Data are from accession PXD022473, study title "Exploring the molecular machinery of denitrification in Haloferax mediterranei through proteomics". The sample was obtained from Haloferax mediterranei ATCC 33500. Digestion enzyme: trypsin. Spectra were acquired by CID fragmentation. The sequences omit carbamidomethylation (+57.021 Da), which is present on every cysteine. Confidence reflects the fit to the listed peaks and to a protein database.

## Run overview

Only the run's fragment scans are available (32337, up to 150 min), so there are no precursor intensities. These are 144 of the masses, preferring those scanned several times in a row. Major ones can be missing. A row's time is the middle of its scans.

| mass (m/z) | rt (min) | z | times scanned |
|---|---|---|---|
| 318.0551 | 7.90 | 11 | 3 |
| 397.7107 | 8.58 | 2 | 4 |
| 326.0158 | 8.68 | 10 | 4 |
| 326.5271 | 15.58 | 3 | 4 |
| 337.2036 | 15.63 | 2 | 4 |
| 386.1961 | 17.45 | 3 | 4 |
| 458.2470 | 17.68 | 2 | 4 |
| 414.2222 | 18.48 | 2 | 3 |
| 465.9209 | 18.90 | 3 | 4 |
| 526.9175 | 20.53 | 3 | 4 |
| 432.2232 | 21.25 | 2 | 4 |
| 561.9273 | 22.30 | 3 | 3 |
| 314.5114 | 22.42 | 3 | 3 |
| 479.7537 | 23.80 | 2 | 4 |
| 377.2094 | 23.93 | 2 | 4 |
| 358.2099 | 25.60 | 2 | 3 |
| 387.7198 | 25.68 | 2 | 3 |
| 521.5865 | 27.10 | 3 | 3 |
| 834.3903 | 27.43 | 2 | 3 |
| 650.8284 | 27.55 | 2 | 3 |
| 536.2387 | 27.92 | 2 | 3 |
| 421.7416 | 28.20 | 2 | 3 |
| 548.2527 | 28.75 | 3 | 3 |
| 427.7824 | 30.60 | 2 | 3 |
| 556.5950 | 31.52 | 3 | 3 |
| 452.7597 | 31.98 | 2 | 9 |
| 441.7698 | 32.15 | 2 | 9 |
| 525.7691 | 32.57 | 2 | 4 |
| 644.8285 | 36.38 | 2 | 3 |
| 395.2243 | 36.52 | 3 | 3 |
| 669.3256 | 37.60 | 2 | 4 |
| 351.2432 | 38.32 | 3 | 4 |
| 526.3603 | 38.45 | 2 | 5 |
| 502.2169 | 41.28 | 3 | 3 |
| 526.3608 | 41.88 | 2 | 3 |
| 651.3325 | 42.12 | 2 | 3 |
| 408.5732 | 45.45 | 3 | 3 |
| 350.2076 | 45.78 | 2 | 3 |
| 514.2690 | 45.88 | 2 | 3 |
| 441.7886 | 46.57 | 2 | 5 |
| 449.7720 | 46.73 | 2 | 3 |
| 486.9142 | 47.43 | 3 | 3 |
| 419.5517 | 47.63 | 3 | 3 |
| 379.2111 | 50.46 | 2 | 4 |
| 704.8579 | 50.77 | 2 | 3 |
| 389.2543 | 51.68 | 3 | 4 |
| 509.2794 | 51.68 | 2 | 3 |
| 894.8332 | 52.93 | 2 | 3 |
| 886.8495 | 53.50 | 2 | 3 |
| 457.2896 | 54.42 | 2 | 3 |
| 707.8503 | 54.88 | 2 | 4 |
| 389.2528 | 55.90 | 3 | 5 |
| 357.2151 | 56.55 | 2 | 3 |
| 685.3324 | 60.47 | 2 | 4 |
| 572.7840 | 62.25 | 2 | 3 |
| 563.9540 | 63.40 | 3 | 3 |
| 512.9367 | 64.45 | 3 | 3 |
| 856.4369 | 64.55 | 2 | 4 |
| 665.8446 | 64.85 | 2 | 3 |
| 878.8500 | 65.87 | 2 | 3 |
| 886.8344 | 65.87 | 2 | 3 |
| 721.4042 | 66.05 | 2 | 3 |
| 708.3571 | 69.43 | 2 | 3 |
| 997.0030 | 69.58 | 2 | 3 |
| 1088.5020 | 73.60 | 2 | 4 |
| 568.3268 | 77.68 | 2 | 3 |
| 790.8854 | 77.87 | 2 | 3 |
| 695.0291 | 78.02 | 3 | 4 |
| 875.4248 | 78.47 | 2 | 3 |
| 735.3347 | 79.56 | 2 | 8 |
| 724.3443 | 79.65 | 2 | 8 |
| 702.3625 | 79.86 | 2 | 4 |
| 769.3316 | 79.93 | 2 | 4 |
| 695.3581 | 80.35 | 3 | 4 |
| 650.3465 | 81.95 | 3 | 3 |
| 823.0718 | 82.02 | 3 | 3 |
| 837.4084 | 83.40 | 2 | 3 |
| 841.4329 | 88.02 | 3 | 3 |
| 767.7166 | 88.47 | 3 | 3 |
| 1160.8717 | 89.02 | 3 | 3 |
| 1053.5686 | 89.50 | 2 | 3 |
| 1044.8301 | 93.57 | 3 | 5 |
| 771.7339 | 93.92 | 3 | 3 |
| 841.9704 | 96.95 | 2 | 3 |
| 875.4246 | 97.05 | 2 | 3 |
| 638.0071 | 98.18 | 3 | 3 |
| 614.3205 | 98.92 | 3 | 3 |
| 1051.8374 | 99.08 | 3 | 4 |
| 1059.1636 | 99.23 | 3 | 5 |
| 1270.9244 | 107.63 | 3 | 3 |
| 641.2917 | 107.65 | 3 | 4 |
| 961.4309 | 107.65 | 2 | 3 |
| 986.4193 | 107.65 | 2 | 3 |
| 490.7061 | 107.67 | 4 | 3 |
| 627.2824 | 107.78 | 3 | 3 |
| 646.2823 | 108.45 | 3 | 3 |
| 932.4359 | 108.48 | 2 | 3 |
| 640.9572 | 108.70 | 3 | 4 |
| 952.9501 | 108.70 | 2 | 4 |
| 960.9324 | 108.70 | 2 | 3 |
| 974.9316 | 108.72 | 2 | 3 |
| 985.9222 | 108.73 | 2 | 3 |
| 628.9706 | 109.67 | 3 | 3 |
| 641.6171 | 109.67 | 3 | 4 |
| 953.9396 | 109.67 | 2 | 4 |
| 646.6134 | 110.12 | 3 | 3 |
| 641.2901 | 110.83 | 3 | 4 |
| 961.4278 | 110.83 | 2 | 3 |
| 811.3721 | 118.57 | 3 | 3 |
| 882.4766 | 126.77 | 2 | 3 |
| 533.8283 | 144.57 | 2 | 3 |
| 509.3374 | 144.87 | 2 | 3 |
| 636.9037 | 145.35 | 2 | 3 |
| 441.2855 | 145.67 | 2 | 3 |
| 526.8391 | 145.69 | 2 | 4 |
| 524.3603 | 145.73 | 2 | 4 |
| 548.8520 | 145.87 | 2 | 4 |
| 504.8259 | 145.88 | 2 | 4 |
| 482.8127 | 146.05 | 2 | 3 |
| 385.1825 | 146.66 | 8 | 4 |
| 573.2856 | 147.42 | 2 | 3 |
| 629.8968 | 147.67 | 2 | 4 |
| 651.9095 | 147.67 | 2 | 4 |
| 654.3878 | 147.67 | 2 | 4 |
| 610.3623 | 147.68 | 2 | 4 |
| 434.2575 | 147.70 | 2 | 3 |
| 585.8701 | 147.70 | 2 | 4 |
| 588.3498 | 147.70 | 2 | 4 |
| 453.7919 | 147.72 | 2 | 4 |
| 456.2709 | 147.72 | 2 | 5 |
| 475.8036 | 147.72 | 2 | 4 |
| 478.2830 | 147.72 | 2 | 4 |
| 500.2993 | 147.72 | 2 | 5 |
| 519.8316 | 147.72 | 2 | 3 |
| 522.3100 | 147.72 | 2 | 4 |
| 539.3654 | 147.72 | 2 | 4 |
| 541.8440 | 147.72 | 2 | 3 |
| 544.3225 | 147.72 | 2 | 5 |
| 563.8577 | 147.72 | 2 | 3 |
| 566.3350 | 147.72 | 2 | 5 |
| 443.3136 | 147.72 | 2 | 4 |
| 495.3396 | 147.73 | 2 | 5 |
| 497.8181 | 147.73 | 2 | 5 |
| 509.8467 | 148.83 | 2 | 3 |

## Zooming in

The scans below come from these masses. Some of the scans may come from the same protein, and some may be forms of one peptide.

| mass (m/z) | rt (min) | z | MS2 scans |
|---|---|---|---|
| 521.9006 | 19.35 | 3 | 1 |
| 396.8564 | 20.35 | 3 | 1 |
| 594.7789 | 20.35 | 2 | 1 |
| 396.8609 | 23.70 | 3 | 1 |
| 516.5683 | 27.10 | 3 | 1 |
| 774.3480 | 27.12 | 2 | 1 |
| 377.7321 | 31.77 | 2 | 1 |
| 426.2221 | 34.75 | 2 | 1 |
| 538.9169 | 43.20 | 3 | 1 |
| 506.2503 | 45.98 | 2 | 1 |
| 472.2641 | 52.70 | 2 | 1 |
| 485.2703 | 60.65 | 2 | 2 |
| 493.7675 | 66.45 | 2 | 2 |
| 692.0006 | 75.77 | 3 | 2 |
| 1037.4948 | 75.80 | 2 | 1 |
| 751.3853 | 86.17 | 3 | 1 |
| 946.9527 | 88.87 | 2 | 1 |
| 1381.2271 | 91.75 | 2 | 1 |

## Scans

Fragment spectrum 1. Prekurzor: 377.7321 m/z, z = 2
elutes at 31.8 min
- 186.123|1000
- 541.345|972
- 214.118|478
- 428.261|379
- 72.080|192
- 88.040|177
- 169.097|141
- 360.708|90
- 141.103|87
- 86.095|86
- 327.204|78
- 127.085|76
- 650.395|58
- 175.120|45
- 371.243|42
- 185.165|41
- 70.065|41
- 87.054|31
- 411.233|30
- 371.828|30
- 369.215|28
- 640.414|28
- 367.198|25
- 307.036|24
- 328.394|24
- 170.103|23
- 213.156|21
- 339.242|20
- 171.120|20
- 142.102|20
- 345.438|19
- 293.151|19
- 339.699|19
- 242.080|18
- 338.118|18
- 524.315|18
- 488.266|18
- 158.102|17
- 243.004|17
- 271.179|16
Annotation: Imm-P 70.07, Imm-V 72.08, Imm-L/I 86.10, a1 87.05, y1 175.12, a2 186.12, b2 214.12, y5 2+ 271.18, b3 327.20, b4-NH3 367.20, p-NH3 2+ 369.22, y3 371.24, y4-NH3 411.23, y4 428.26, y5-NH3 524.32, y5 541.35, y6 640.41
ID: NVLGPVR - confident, 99%
Source protein: Small ribosomal subunit protein eS28 (rps28E, I3R866)

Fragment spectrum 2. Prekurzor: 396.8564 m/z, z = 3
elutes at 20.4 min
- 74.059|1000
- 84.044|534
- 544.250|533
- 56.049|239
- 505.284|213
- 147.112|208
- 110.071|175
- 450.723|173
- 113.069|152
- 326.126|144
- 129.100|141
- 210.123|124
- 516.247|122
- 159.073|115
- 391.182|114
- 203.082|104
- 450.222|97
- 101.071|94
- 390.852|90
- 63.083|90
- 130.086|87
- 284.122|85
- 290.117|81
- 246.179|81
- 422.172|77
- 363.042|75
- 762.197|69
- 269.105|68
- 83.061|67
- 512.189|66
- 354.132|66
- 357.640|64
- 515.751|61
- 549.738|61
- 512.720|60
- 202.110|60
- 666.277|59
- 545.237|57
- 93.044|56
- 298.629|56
Annotation: y1 2+ 74.06, Imm-E-H2O 84.04, Imm-Q 101.07, Imm-H 110.07, y1-H2O 129.10, y1-NH3 130.09, y1 147.11, b2 159.07, AM internal 203.08, y2 246.18, MH internal 269.11, b3 290.12, GMH internal 326.13, p-H2O 3+ 390.85, p-NH3 3+ 391.18, y8 2+ 450.22, y4 505.28, b10-H2O 2+ 512.72, y9 2+ 515.75, y10 2+ 544.25, b7-H2O 666.28
ID: TGMHGEAMQVK - confident, 99%
Source protein: Small ribosomal subunit protein eS28 (rps28E, I3R866)

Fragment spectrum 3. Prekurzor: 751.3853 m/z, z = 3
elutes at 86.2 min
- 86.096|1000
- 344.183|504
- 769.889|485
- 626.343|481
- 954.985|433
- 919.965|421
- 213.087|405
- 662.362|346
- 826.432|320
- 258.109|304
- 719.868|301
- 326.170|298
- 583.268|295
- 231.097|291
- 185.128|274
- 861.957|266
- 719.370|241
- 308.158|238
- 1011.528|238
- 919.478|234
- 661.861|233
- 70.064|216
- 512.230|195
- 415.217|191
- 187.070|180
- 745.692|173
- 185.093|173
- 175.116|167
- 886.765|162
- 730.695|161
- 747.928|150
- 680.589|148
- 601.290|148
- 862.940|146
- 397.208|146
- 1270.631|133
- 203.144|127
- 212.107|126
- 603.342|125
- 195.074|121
Annotation: Imm-P 70.06, Imm-L/I 86.10, y1 175.12, PS internal 185.09, IA internal 185.13, AD internal 187.07, b2-H2O 213.09, b2 231.10, ADA internal 258.11, b3-H2O 326.17, b3 344.18, b4-H2O 397.21, b4 415.22, b5-H2O 512.23, b6-H2O 583.27, b6 601.29, y5 603.34, y11 2+ 626.34, y12 2+ 661.86, y12 2+ M+1 662.36, y13 2+ 719.37, y13 2+ M+1 719.87, y14 2+ 769.89, y15 2+ 826.43, y16 2+ 861.96, y17 2+ 919.48, y18 2+ 954.99, y19 2+ 1011.53
ID: ETIADALTDAPSVEHVITVDR - confident, 99%
Source protein: Acyl-CoA synthetase (BM92_11500, A0A059TWY6)

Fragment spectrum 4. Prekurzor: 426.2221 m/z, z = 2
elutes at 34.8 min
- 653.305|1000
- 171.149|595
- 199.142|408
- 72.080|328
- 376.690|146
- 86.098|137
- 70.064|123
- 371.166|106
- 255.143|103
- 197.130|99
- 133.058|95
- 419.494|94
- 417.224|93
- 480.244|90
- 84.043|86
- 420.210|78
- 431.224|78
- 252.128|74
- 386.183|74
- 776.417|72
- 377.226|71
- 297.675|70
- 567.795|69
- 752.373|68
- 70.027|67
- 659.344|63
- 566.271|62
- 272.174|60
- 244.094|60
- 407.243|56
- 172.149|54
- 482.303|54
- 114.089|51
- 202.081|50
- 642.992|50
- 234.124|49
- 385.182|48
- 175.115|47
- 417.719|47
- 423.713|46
Annotation: Imm-P 70.06, Imm-V 72.08, a2 171.15, b2 199.14, y2-NH3 255.14, y2 272.17, y6 2+ 376.69, y3-NH3 386.18, p-H2O 2+ 417.22, b4-H2O 431.22, y4 566.27, y5 653.31, y6 752.37
ID: VVSYMPR - fairly confident, 85%
Source protein: Acyl-CoA synthetase (BM92_11500, A0A059TWY6)

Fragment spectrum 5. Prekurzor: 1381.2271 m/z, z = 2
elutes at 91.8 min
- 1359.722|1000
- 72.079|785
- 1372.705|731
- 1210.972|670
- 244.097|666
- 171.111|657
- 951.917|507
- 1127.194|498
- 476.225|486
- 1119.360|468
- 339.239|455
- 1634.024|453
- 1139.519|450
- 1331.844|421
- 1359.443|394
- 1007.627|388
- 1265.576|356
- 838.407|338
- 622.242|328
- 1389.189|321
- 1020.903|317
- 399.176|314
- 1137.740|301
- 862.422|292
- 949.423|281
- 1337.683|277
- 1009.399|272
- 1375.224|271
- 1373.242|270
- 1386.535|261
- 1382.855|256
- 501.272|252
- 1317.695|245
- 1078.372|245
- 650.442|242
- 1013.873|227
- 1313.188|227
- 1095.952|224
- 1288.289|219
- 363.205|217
Annotation: none made
ID: no reliable match

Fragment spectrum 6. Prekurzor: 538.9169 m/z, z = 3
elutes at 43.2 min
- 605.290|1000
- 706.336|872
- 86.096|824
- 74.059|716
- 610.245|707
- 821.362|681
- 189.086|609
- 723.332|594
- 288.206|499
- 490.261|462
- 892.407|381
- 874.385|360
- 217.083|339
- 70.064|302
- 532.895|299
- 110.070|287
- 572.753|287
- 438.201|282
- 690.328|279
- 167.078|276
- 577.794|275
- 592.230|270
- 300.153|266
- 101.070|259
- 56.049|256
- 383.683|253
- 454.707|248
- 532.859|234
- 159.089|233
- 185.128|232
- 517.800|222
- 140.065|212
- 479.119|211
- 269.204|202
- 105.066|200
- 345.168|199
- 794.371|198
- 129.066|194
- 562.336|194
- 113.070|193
Annotation: Imm-T 74.06, Imm-L/I 86.10, Imm-H 110.07, LA internal 185.13, DT-CO internal 189.09, DT internal 217.08, y2 288.21, y4 490.26, b5-H2O 592.23, y5 605.29, b5 610.25, y6 706.34, b6 723.33, b7 794.37, y7 821.36, y8-H2O 874.39, y8 892.41
ID: EHEDVLADTDSDLR - fairly confident, 90%
Source protein: Acyl-CoA synthetase (BM92_11500, A0A059TWY6)

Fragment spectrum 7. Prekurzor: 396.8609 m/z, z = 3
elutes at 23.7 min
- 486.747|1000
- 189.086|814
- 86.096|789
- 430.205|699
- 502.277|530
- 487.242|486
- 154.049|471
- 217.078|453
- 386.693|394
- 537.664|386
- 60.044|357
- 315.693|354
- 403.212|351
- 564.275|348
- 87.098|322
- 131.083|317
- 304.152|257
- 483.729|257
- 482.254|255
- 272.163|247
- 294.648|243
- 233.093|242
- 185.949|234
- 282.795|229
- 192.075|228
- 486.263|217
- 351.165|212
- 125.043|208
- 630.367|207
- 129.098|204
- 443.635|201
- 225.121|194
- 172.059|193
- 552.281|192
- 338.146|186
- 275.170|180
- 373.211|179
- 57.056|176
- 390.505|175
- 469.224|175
Annotation: a1 60.04, Imm-L/I 86.10, a2 189.09, b2 217.08, AHE internal 338.15, y5 2+ 351.17, y6 2+ 386.69, y7 2+ 430.21, y8 2+ 486.75, y4 564.28
ID: SELSAHEYPR - confident, 99%
Source protein: Acyl-CoA synthetase (BM92_11500, A0A059TWY6)

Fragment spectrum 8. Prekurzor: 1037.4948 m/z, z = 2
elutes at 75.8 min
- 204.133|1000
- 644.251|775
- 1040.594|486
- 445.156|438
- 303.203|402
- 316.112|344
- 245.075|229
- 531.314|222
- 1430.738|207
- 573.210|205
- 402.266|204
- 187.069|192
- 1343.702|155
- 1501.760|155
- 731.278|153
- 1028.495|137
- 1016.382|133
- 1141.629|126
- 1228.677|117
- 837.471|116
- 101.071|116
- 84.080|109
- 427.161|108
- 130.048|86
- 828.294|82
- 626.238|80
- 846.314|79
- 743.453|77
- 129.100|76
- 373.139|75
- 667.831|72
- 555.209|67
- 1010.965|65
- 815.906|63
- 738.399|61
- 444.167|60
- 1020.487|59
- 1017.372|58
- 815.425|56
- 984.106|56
Annotation: Imm-K-NH3 84.08, Imm-Q 101.07, b1 130.05, AD internal 187.07, y2 204.13, DE internal 245.08, y3 303.20, b3 316.11, y4 402.27, b4 445.16, y5 531.31, b5-H2O 555.21, b5 573.21, b6-H2O 626.24, b6 644.25, b7 731.28, y7 743.45, y16 2+ 815.43, b8-H2O 828.29, b8 846.31, b10-H2O 1016.38, b10-NH3 1017.37, p-H2O 2+ 1028.50, y10 1040.59, y11 1141.63, y12 1228.68, y13 1343.70, y14 1430.74, y15 1501.76
ID: (+42.01)-SADEQASDSTPAEVIEVVGK - confident, 99%
Source protein: Small ribosomal subunit protein eS28 (rps28E, I3R866)

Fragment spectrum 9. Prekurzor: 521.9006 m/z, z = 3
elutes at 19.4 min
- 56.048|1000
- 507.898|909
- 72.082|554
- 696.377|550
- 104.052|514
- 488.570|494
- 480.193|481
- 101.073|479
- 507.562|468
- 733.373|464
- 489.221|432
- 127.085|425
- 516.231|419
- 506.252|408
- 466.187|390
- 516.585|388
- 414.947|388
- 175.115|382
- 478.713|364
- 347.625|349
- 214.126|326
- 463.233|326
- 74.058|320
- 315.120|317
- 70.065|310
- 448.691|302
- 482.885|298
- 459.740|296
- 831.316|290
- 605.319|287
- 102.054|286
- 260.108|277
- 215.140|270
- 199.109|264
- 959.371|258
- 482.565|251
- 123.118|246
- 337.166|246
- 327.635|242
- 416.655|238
Annotation: Imm-V 72.08, Imm-E 102.05, Imm-M 104.05, b6 2+ 315.12, b9 2+ 480.19, y3-NH3 489.22, y3 506.25, p-NH3 3+ 516.23, y4 605.32, y5 733.37, b8 831.32, b9 959.37
ID: TGM(+15.99)HGEAMQVK(+43.01)CR - doubtful, 25% / TGMHGEAM(+15.99)QVK(+43.01)CR - doubtful, 15%
Source protein: Small ribosomal subunit protein eS28 (rps28E, I3R866), if the peptide is right

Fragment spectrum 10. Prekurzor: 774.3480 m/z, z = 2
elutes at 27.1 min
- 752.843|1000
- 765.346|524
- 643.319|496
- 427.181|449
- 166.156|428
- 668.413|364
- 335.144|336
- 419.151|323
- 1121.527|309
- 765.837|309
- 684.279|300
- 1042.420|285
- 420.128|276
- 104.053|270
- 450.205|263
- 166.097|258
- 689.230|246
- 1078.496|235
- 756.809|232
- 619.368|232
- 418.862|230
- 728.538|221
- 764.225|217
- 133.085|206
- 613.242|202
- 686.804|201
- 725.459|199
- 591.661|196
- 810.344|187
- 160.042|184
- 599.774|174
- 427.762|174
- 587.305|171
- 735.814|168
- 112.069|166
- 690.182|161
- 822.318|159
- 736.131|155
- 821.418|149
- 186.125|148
Annotation: Imm-M 104.05, y2 335.14, b4 427.18, b6 613.24, b7 684.28, y11-NH3 2+ 686.80, p-H2O 2+ 765.35, p-NH3 2+ 765.84, y9 1121.53
ID: TGMHGEAMQVK(+43.01)CR - doubtful, 35%
Source protein: Small ribosomal subunit protein eS28 (rps28E, I3R866), if the peptide is right

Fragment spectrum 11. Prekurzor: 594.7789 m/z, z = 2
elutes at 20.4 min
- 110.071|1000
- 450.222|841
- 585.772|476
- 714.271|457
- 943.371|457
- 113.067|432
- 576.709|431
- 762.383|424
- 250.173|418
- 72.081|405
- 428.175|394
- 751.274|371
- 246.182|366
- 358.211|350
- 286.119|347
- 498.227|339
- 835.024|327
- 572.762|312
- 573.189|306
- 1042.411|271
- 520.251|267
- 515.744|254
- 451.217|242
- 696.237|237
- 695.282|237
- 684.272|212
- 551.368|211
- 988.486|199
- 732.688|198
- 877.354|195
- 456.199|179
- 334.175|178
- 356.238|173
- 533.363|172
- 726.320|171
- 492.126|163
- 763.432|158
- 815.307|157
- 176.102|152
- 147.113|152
Same neutral mass as scan 2, in a different charge state and at about the same time. Recurring here: that scan's y1, y2, y8 2+ and y9 2+.
Annotation: Imm-V 72.08, Imm-H 110.07, y1 147.11, y2 246.18, y8 2+ 450.22, y9 2+ 515.74, p-H2O 2+ 585.77, b7 684.27, y7 762.38, b8 815.31, b9 943.37
ID: TGMHGEAMQVK - confident, 99%
Source protein: Small ribosomal subunit protein eS28 (rps28E, I3R866)

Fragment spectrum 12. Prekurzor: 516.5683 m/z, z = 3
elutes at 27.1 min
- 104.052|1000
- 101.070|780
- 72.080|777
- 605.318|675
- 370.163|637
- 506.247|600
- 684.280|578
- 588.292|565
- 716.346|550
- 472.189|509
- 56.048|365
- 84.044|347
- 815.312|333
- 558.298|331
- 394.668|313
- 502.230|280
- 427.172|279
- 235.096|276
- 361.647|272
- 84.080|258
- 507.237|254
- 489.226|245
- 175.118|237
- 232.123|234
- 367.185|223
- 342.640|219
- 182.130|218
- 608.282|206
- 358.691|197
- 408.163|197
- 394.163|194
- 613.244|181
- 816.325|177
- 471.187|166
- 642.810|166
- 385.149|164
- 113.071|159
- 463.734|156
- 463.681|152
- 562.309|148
Against scan 11, this peptide measures about 359.14 Da heavier. Shared peaks include scan 11's b7 and b8. Shifted by that mass: scan 11's y1 to 506.25 (y3 here), y2 to 605.32 (y4 here).
Annotation: Imm-V 72.08, Imm-E-H2O 84.04, Imm-Q 101.07, Imm-M 104.05, y1 175.12, b7 2+ 342.64, y5 2+ 367.19, b8 2+ 408.16, b4 427.17, b9-NH3 2+ 463.68, b9 2+ 472.19, y3-NH3 489.23, y3 506.25, y4-NH3 588.29, y4 605.32, b6 613.24, b7 684.28, y5-NH3 716.35, b8 815.31
ID: TGMHGEAMQVK(+43.01)CR - fairly confident, 90%
Source protein: Small ribosomal subunit protein eS28 (rps28E, I3R866)

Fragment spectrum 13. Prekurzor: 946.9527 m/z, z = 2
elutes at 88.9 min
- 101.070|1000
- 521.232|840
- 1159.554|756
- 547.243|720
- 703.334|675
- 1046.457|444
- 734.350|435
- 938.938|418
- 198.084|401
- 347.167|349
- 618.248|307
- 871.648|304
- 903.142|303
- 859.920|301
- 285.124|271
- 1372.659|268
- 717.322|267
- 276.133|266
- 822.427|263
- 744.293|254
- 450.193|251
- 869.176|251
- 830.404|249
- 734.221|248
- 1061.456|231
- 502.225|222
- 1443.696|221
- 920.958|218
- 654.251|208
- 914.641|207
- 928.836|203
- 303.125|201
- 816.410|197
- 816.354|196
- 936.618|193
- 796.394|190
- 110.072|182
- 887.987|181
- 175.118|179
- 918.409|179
Annotation: Imm-Q 101.07, y1 175.12, QF internal 276.13, b3-H2O 285.12, b3 303.13, y3 347.17, b4 450.19, b5 521.23, y5 547.24, b6-NH3 618.25, y7 703.33, b7-NH3 717.32, b7 734.35, y8 816.41, b8-NH3 830.40, y16 2+ 859.92, y10 1046.46, y11 1159.55, y13 1372.66, y14 1443.70
ID: SSQFANVLDDLGVEAGDR - confident, 99%
Source protein: Acyl-CoA synthetase (BM92_11500, A0A059TWY6)

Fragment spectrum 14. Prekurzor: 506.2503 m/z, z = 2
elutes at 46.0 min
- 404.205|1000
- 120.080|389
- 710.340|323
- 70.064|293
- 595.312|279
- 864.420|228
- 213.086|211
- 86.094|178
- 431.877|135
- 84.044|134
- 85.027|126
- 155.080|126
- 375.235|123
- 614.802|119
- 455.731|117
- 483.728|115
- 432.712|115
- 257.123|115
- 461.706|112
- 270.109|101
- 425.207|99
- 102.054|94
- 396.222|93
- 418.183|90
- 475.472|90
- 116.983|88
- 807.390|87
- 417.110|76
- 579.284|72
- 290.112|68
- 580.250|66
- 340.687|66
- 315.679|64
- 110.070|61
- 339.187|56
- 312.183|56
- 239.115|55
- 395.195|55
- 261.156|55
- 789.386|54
Annotation: Imm-P 70.06, Imm-L/I 86.09, Imm-F 120.08, GP internal 155.08, PD internal 213.09, y7-H2O 2+ 395.20, y7 2+ 404.21, y3 425.21, y8 2+ 432.71, y5 595.31, y6 710.34, y7-H2O 789.39, y7 807.39, y8 864.42
ID: FGPDGISYR - confident, 99%
Source protein: Acyl-CoA synthetase (BM92_11500, A0A059TWY6)

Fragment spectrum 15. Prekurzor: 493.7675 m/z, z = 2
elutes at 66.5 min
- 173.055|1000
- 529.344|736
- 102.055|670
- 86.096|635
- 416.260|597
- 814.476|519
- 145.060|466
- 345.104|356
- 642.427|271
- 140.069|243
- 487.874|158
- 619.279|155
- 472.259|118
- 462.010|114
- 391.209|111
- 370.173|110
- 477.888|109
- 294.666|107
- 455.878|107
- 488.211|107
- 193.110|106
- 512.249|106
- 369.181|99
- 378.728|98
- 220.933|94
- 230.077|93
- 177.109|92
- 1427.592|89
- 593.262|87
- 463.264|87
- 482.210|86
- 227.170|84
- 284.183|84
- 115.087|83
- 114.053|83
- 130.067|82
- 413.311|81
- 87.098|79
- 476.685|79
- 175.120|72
Annotation: Imm-L/I 86.10, Imm-E 102.06, a1 145.06, b1 173.06, y1 175.12, b2 230.08, b3 345.10, y3 416.26, y4 529.34, y5 642.43, y7 814.48
ID: (+43.01)-EGDILQLR - fairly confident, 90%
Source protein: Small ribosomal subunit protein eS28 (rps28E, I3R866)

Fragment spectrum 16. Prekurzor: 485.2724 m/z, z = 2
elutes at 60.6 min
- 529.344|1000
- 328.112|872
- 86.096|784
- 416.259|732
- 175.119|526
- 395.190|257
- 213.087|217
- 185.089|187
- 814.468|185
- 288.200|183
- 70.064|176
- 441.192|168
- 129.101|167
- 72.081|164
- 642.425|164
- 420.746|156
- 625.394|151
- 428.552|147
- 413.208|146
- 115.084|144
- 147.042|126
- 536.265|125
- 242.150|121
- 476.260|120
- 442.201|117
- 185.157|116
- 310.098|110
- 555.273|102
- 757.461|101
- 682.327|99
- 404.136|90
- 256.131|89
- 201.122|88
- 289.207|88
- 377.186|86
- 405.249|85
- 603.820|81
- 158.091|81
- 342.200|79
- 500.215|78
Relative to scan 15, the neutral mass is about 16.99 Da lighter. Recurring here: that scan's y1, y3, y4, y5 and y7. Moved by the same mass: that scan's b2 to 213.09, b3 to 328.11.
Annotation: Imm-L/I 86.10, y1-NH3 158.09, y1 175.12, a2 185.09, b2 213.09, LQ internal 242.15, y2 288.20, b3-H2O 310.10, b3 328.11, DIL internal 342.20, y3 416.26, b4 441.19, p-H2O 2+ 476.26, y4 529.34, b5-H2O 536.27, y5-NH3 625.39, y5 642.43, b6 682.33, y6 757.46, y7 814.47
ID: (+26.02)-EGDILQLR - fairly confident, 90%
Source protein: Small ribosomal subunit protein eS28 (rps28E, I3R866)

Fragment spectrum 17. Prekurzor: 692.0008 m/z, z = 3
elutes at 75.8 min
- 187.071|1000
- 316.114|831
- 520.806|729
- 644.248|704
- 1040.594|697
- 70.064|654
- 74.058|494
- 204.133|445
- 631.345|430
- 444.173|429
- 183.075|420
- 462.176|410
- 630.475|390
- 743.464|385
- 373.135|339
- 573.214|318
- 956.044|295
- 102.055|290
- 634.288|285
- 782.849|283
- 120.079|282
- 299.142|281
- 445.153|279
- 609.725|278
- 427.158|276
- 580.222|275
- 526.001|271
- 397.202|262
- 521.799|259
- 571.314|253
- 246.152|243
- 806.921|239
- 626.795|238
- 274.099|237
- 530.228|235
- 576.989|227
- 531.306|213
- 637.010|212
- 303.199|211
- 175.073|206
Same neutral mass as scan 8, in a different charge state and at about the same time. The peaks in common include scan 8's b4, b5, b6, y2, y3, y5, y7 and y10.
Annotation: Imm-P 70.06, Imm-T 74.06, a1 102.06, b2-H2O 183.08, AD internal 187.07, y2 204.13, y3 303.20, b3 316.11, DEQ internal 373.14, ADEQ internal 444.17, b4 445.15, y10 2+ 520.81, y5 531.31, b5 573.21, b6 644.25, y7 743.46, y10 1040.59
ID: (+42.01)-SADEQASDSTPAEVIEVVGK - fairly confident, 90%
Source protein: Small ribosomal subunit protein eS28 (rps28E, I3R866)

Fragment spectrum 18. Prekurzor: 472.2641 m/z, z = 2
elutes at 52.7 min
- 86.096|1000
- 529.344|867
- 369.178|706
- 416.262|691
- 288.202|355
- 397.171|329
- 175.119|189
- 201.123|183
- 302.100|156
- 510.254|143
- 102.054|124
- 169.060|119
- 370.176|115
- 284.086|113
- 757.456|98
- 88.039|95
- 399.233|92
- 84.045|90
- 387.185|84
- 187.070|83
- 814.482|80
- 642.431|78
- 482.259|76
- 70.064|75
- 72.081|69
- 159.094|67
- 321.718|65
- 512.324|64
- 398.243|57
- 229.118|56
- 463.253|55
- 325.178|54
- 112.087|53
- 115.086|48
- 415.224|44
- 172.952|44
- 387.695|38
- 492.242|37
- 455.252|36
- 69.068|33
Against scan 16, the neutral mass is about 26.02 Da lighter. Shared peaks include scan 16's y1, y2, y3, y4, y5, y6 and y7. Moved by the same mass: that scan's b2 to 187.07, b3 to 302.10.
Annotation: Imm-E-H2O 84.05, Imm-L/I 86.10, Imm-D 88.04, a1 102.05, Imm-R-NH3 112.09, b2-H2O 169.06, y1 175.12, b2 187.07, DI-CO internal 201.12, DI internal 229.12, b3-H2O 284.09, y2 288.20, b3 302.10, y5 2+ 321.72, b4-H2O 397.17, y3-NH3 399.23, y3 416.26, p-H2O 2+ 463.25, b5-H2O 510.25, y4-NH3 512.32, y4 529.34, y5 642.43, y6 757.46, y7 814.48
ID: EGDILQLR - confident, 99%
Source protein: Small ribosomal subunit protein eS28 (rps28E, I3R866)

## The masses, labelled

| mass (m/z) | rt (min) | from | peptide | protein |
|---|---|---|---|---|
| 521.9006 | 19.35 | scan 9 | TGM(+15.99)HGEAMQVK(+43.01)CR (only a guess) | rps28E, if the peptide is right |
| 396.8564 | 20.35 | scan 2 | TGMHGEAMQVK | rps28E |
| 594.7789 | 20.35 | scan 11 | TGMHGEAMQVK | rps28E |
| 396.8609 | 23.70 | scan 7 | SELSAHEYPR | Acyl-CoA synthetase (A0A059TWY6) |
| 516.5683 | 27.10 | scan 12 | TGMHGEAMQVK(+43.01)CR | rps28E |
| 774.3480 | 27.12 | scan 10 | TGMHGEAMQVK(+43.01)CR (only a guess) | rps28E, if the peptide is right |
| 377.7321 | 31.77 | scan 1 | NVLGPVR | rps28E |
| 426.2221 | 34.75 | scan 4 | VVSYMPR | Acyl-CoA synthetase (A0A059TWY6) |
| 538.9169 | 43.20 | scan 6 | EHEDVLADTDSDLR | Acyl-CoA synthetase (A0A059TWY6) |
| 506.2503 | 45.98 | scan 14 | FGPDGISYR | Acyl-CoA synthetase (A0A059TWY6) |
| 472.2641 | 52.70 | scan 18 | EGDILQLR | rps28E |
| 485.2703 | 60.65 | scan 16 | (+26.02)-EGDILQLR | rps28E |
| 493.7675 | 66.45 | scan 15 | (+43.01)-EGDILQLR | rps28E |
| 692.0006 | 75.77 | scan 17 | (+42.01)-SADEQASDSTPAEVIEVVGK | rps28E |
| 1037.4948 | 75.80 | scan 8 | (+42.01)-SADEQASDSTPAEVIEVVGK | rps28E |
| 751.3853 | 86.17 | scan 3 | ETIADALTDAPSVEHVITVDR | Acyl-CoA synthetase (A0A059TWY6) |
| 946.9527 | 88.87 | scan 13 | SSQFANVLDDLGVEAGDR | Acyl-CoA synthetase (A0A059TWY6) |
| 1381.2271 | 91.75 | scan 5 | unknown | - |

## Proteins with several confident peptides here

- Scans 1, 2, 8, 11, 12, 15, 16, 17 and 18: 5 peptides of Small ribosomal subunit protein eS28 (rps28E, I3R866). These scans cover residues 2-34 and 48-62 of its 74 residues. Scans 9 and 10 may belong here too.
- Scans 3, 4, 6, 7, 13 and 14: 6 peptides of Acyl-CoA synthetase (BM92_11500, A0A059TWY6). These scans cover residues 73-97, 122-130, 147-167, 302-315 and 517-526 of its 555 residues.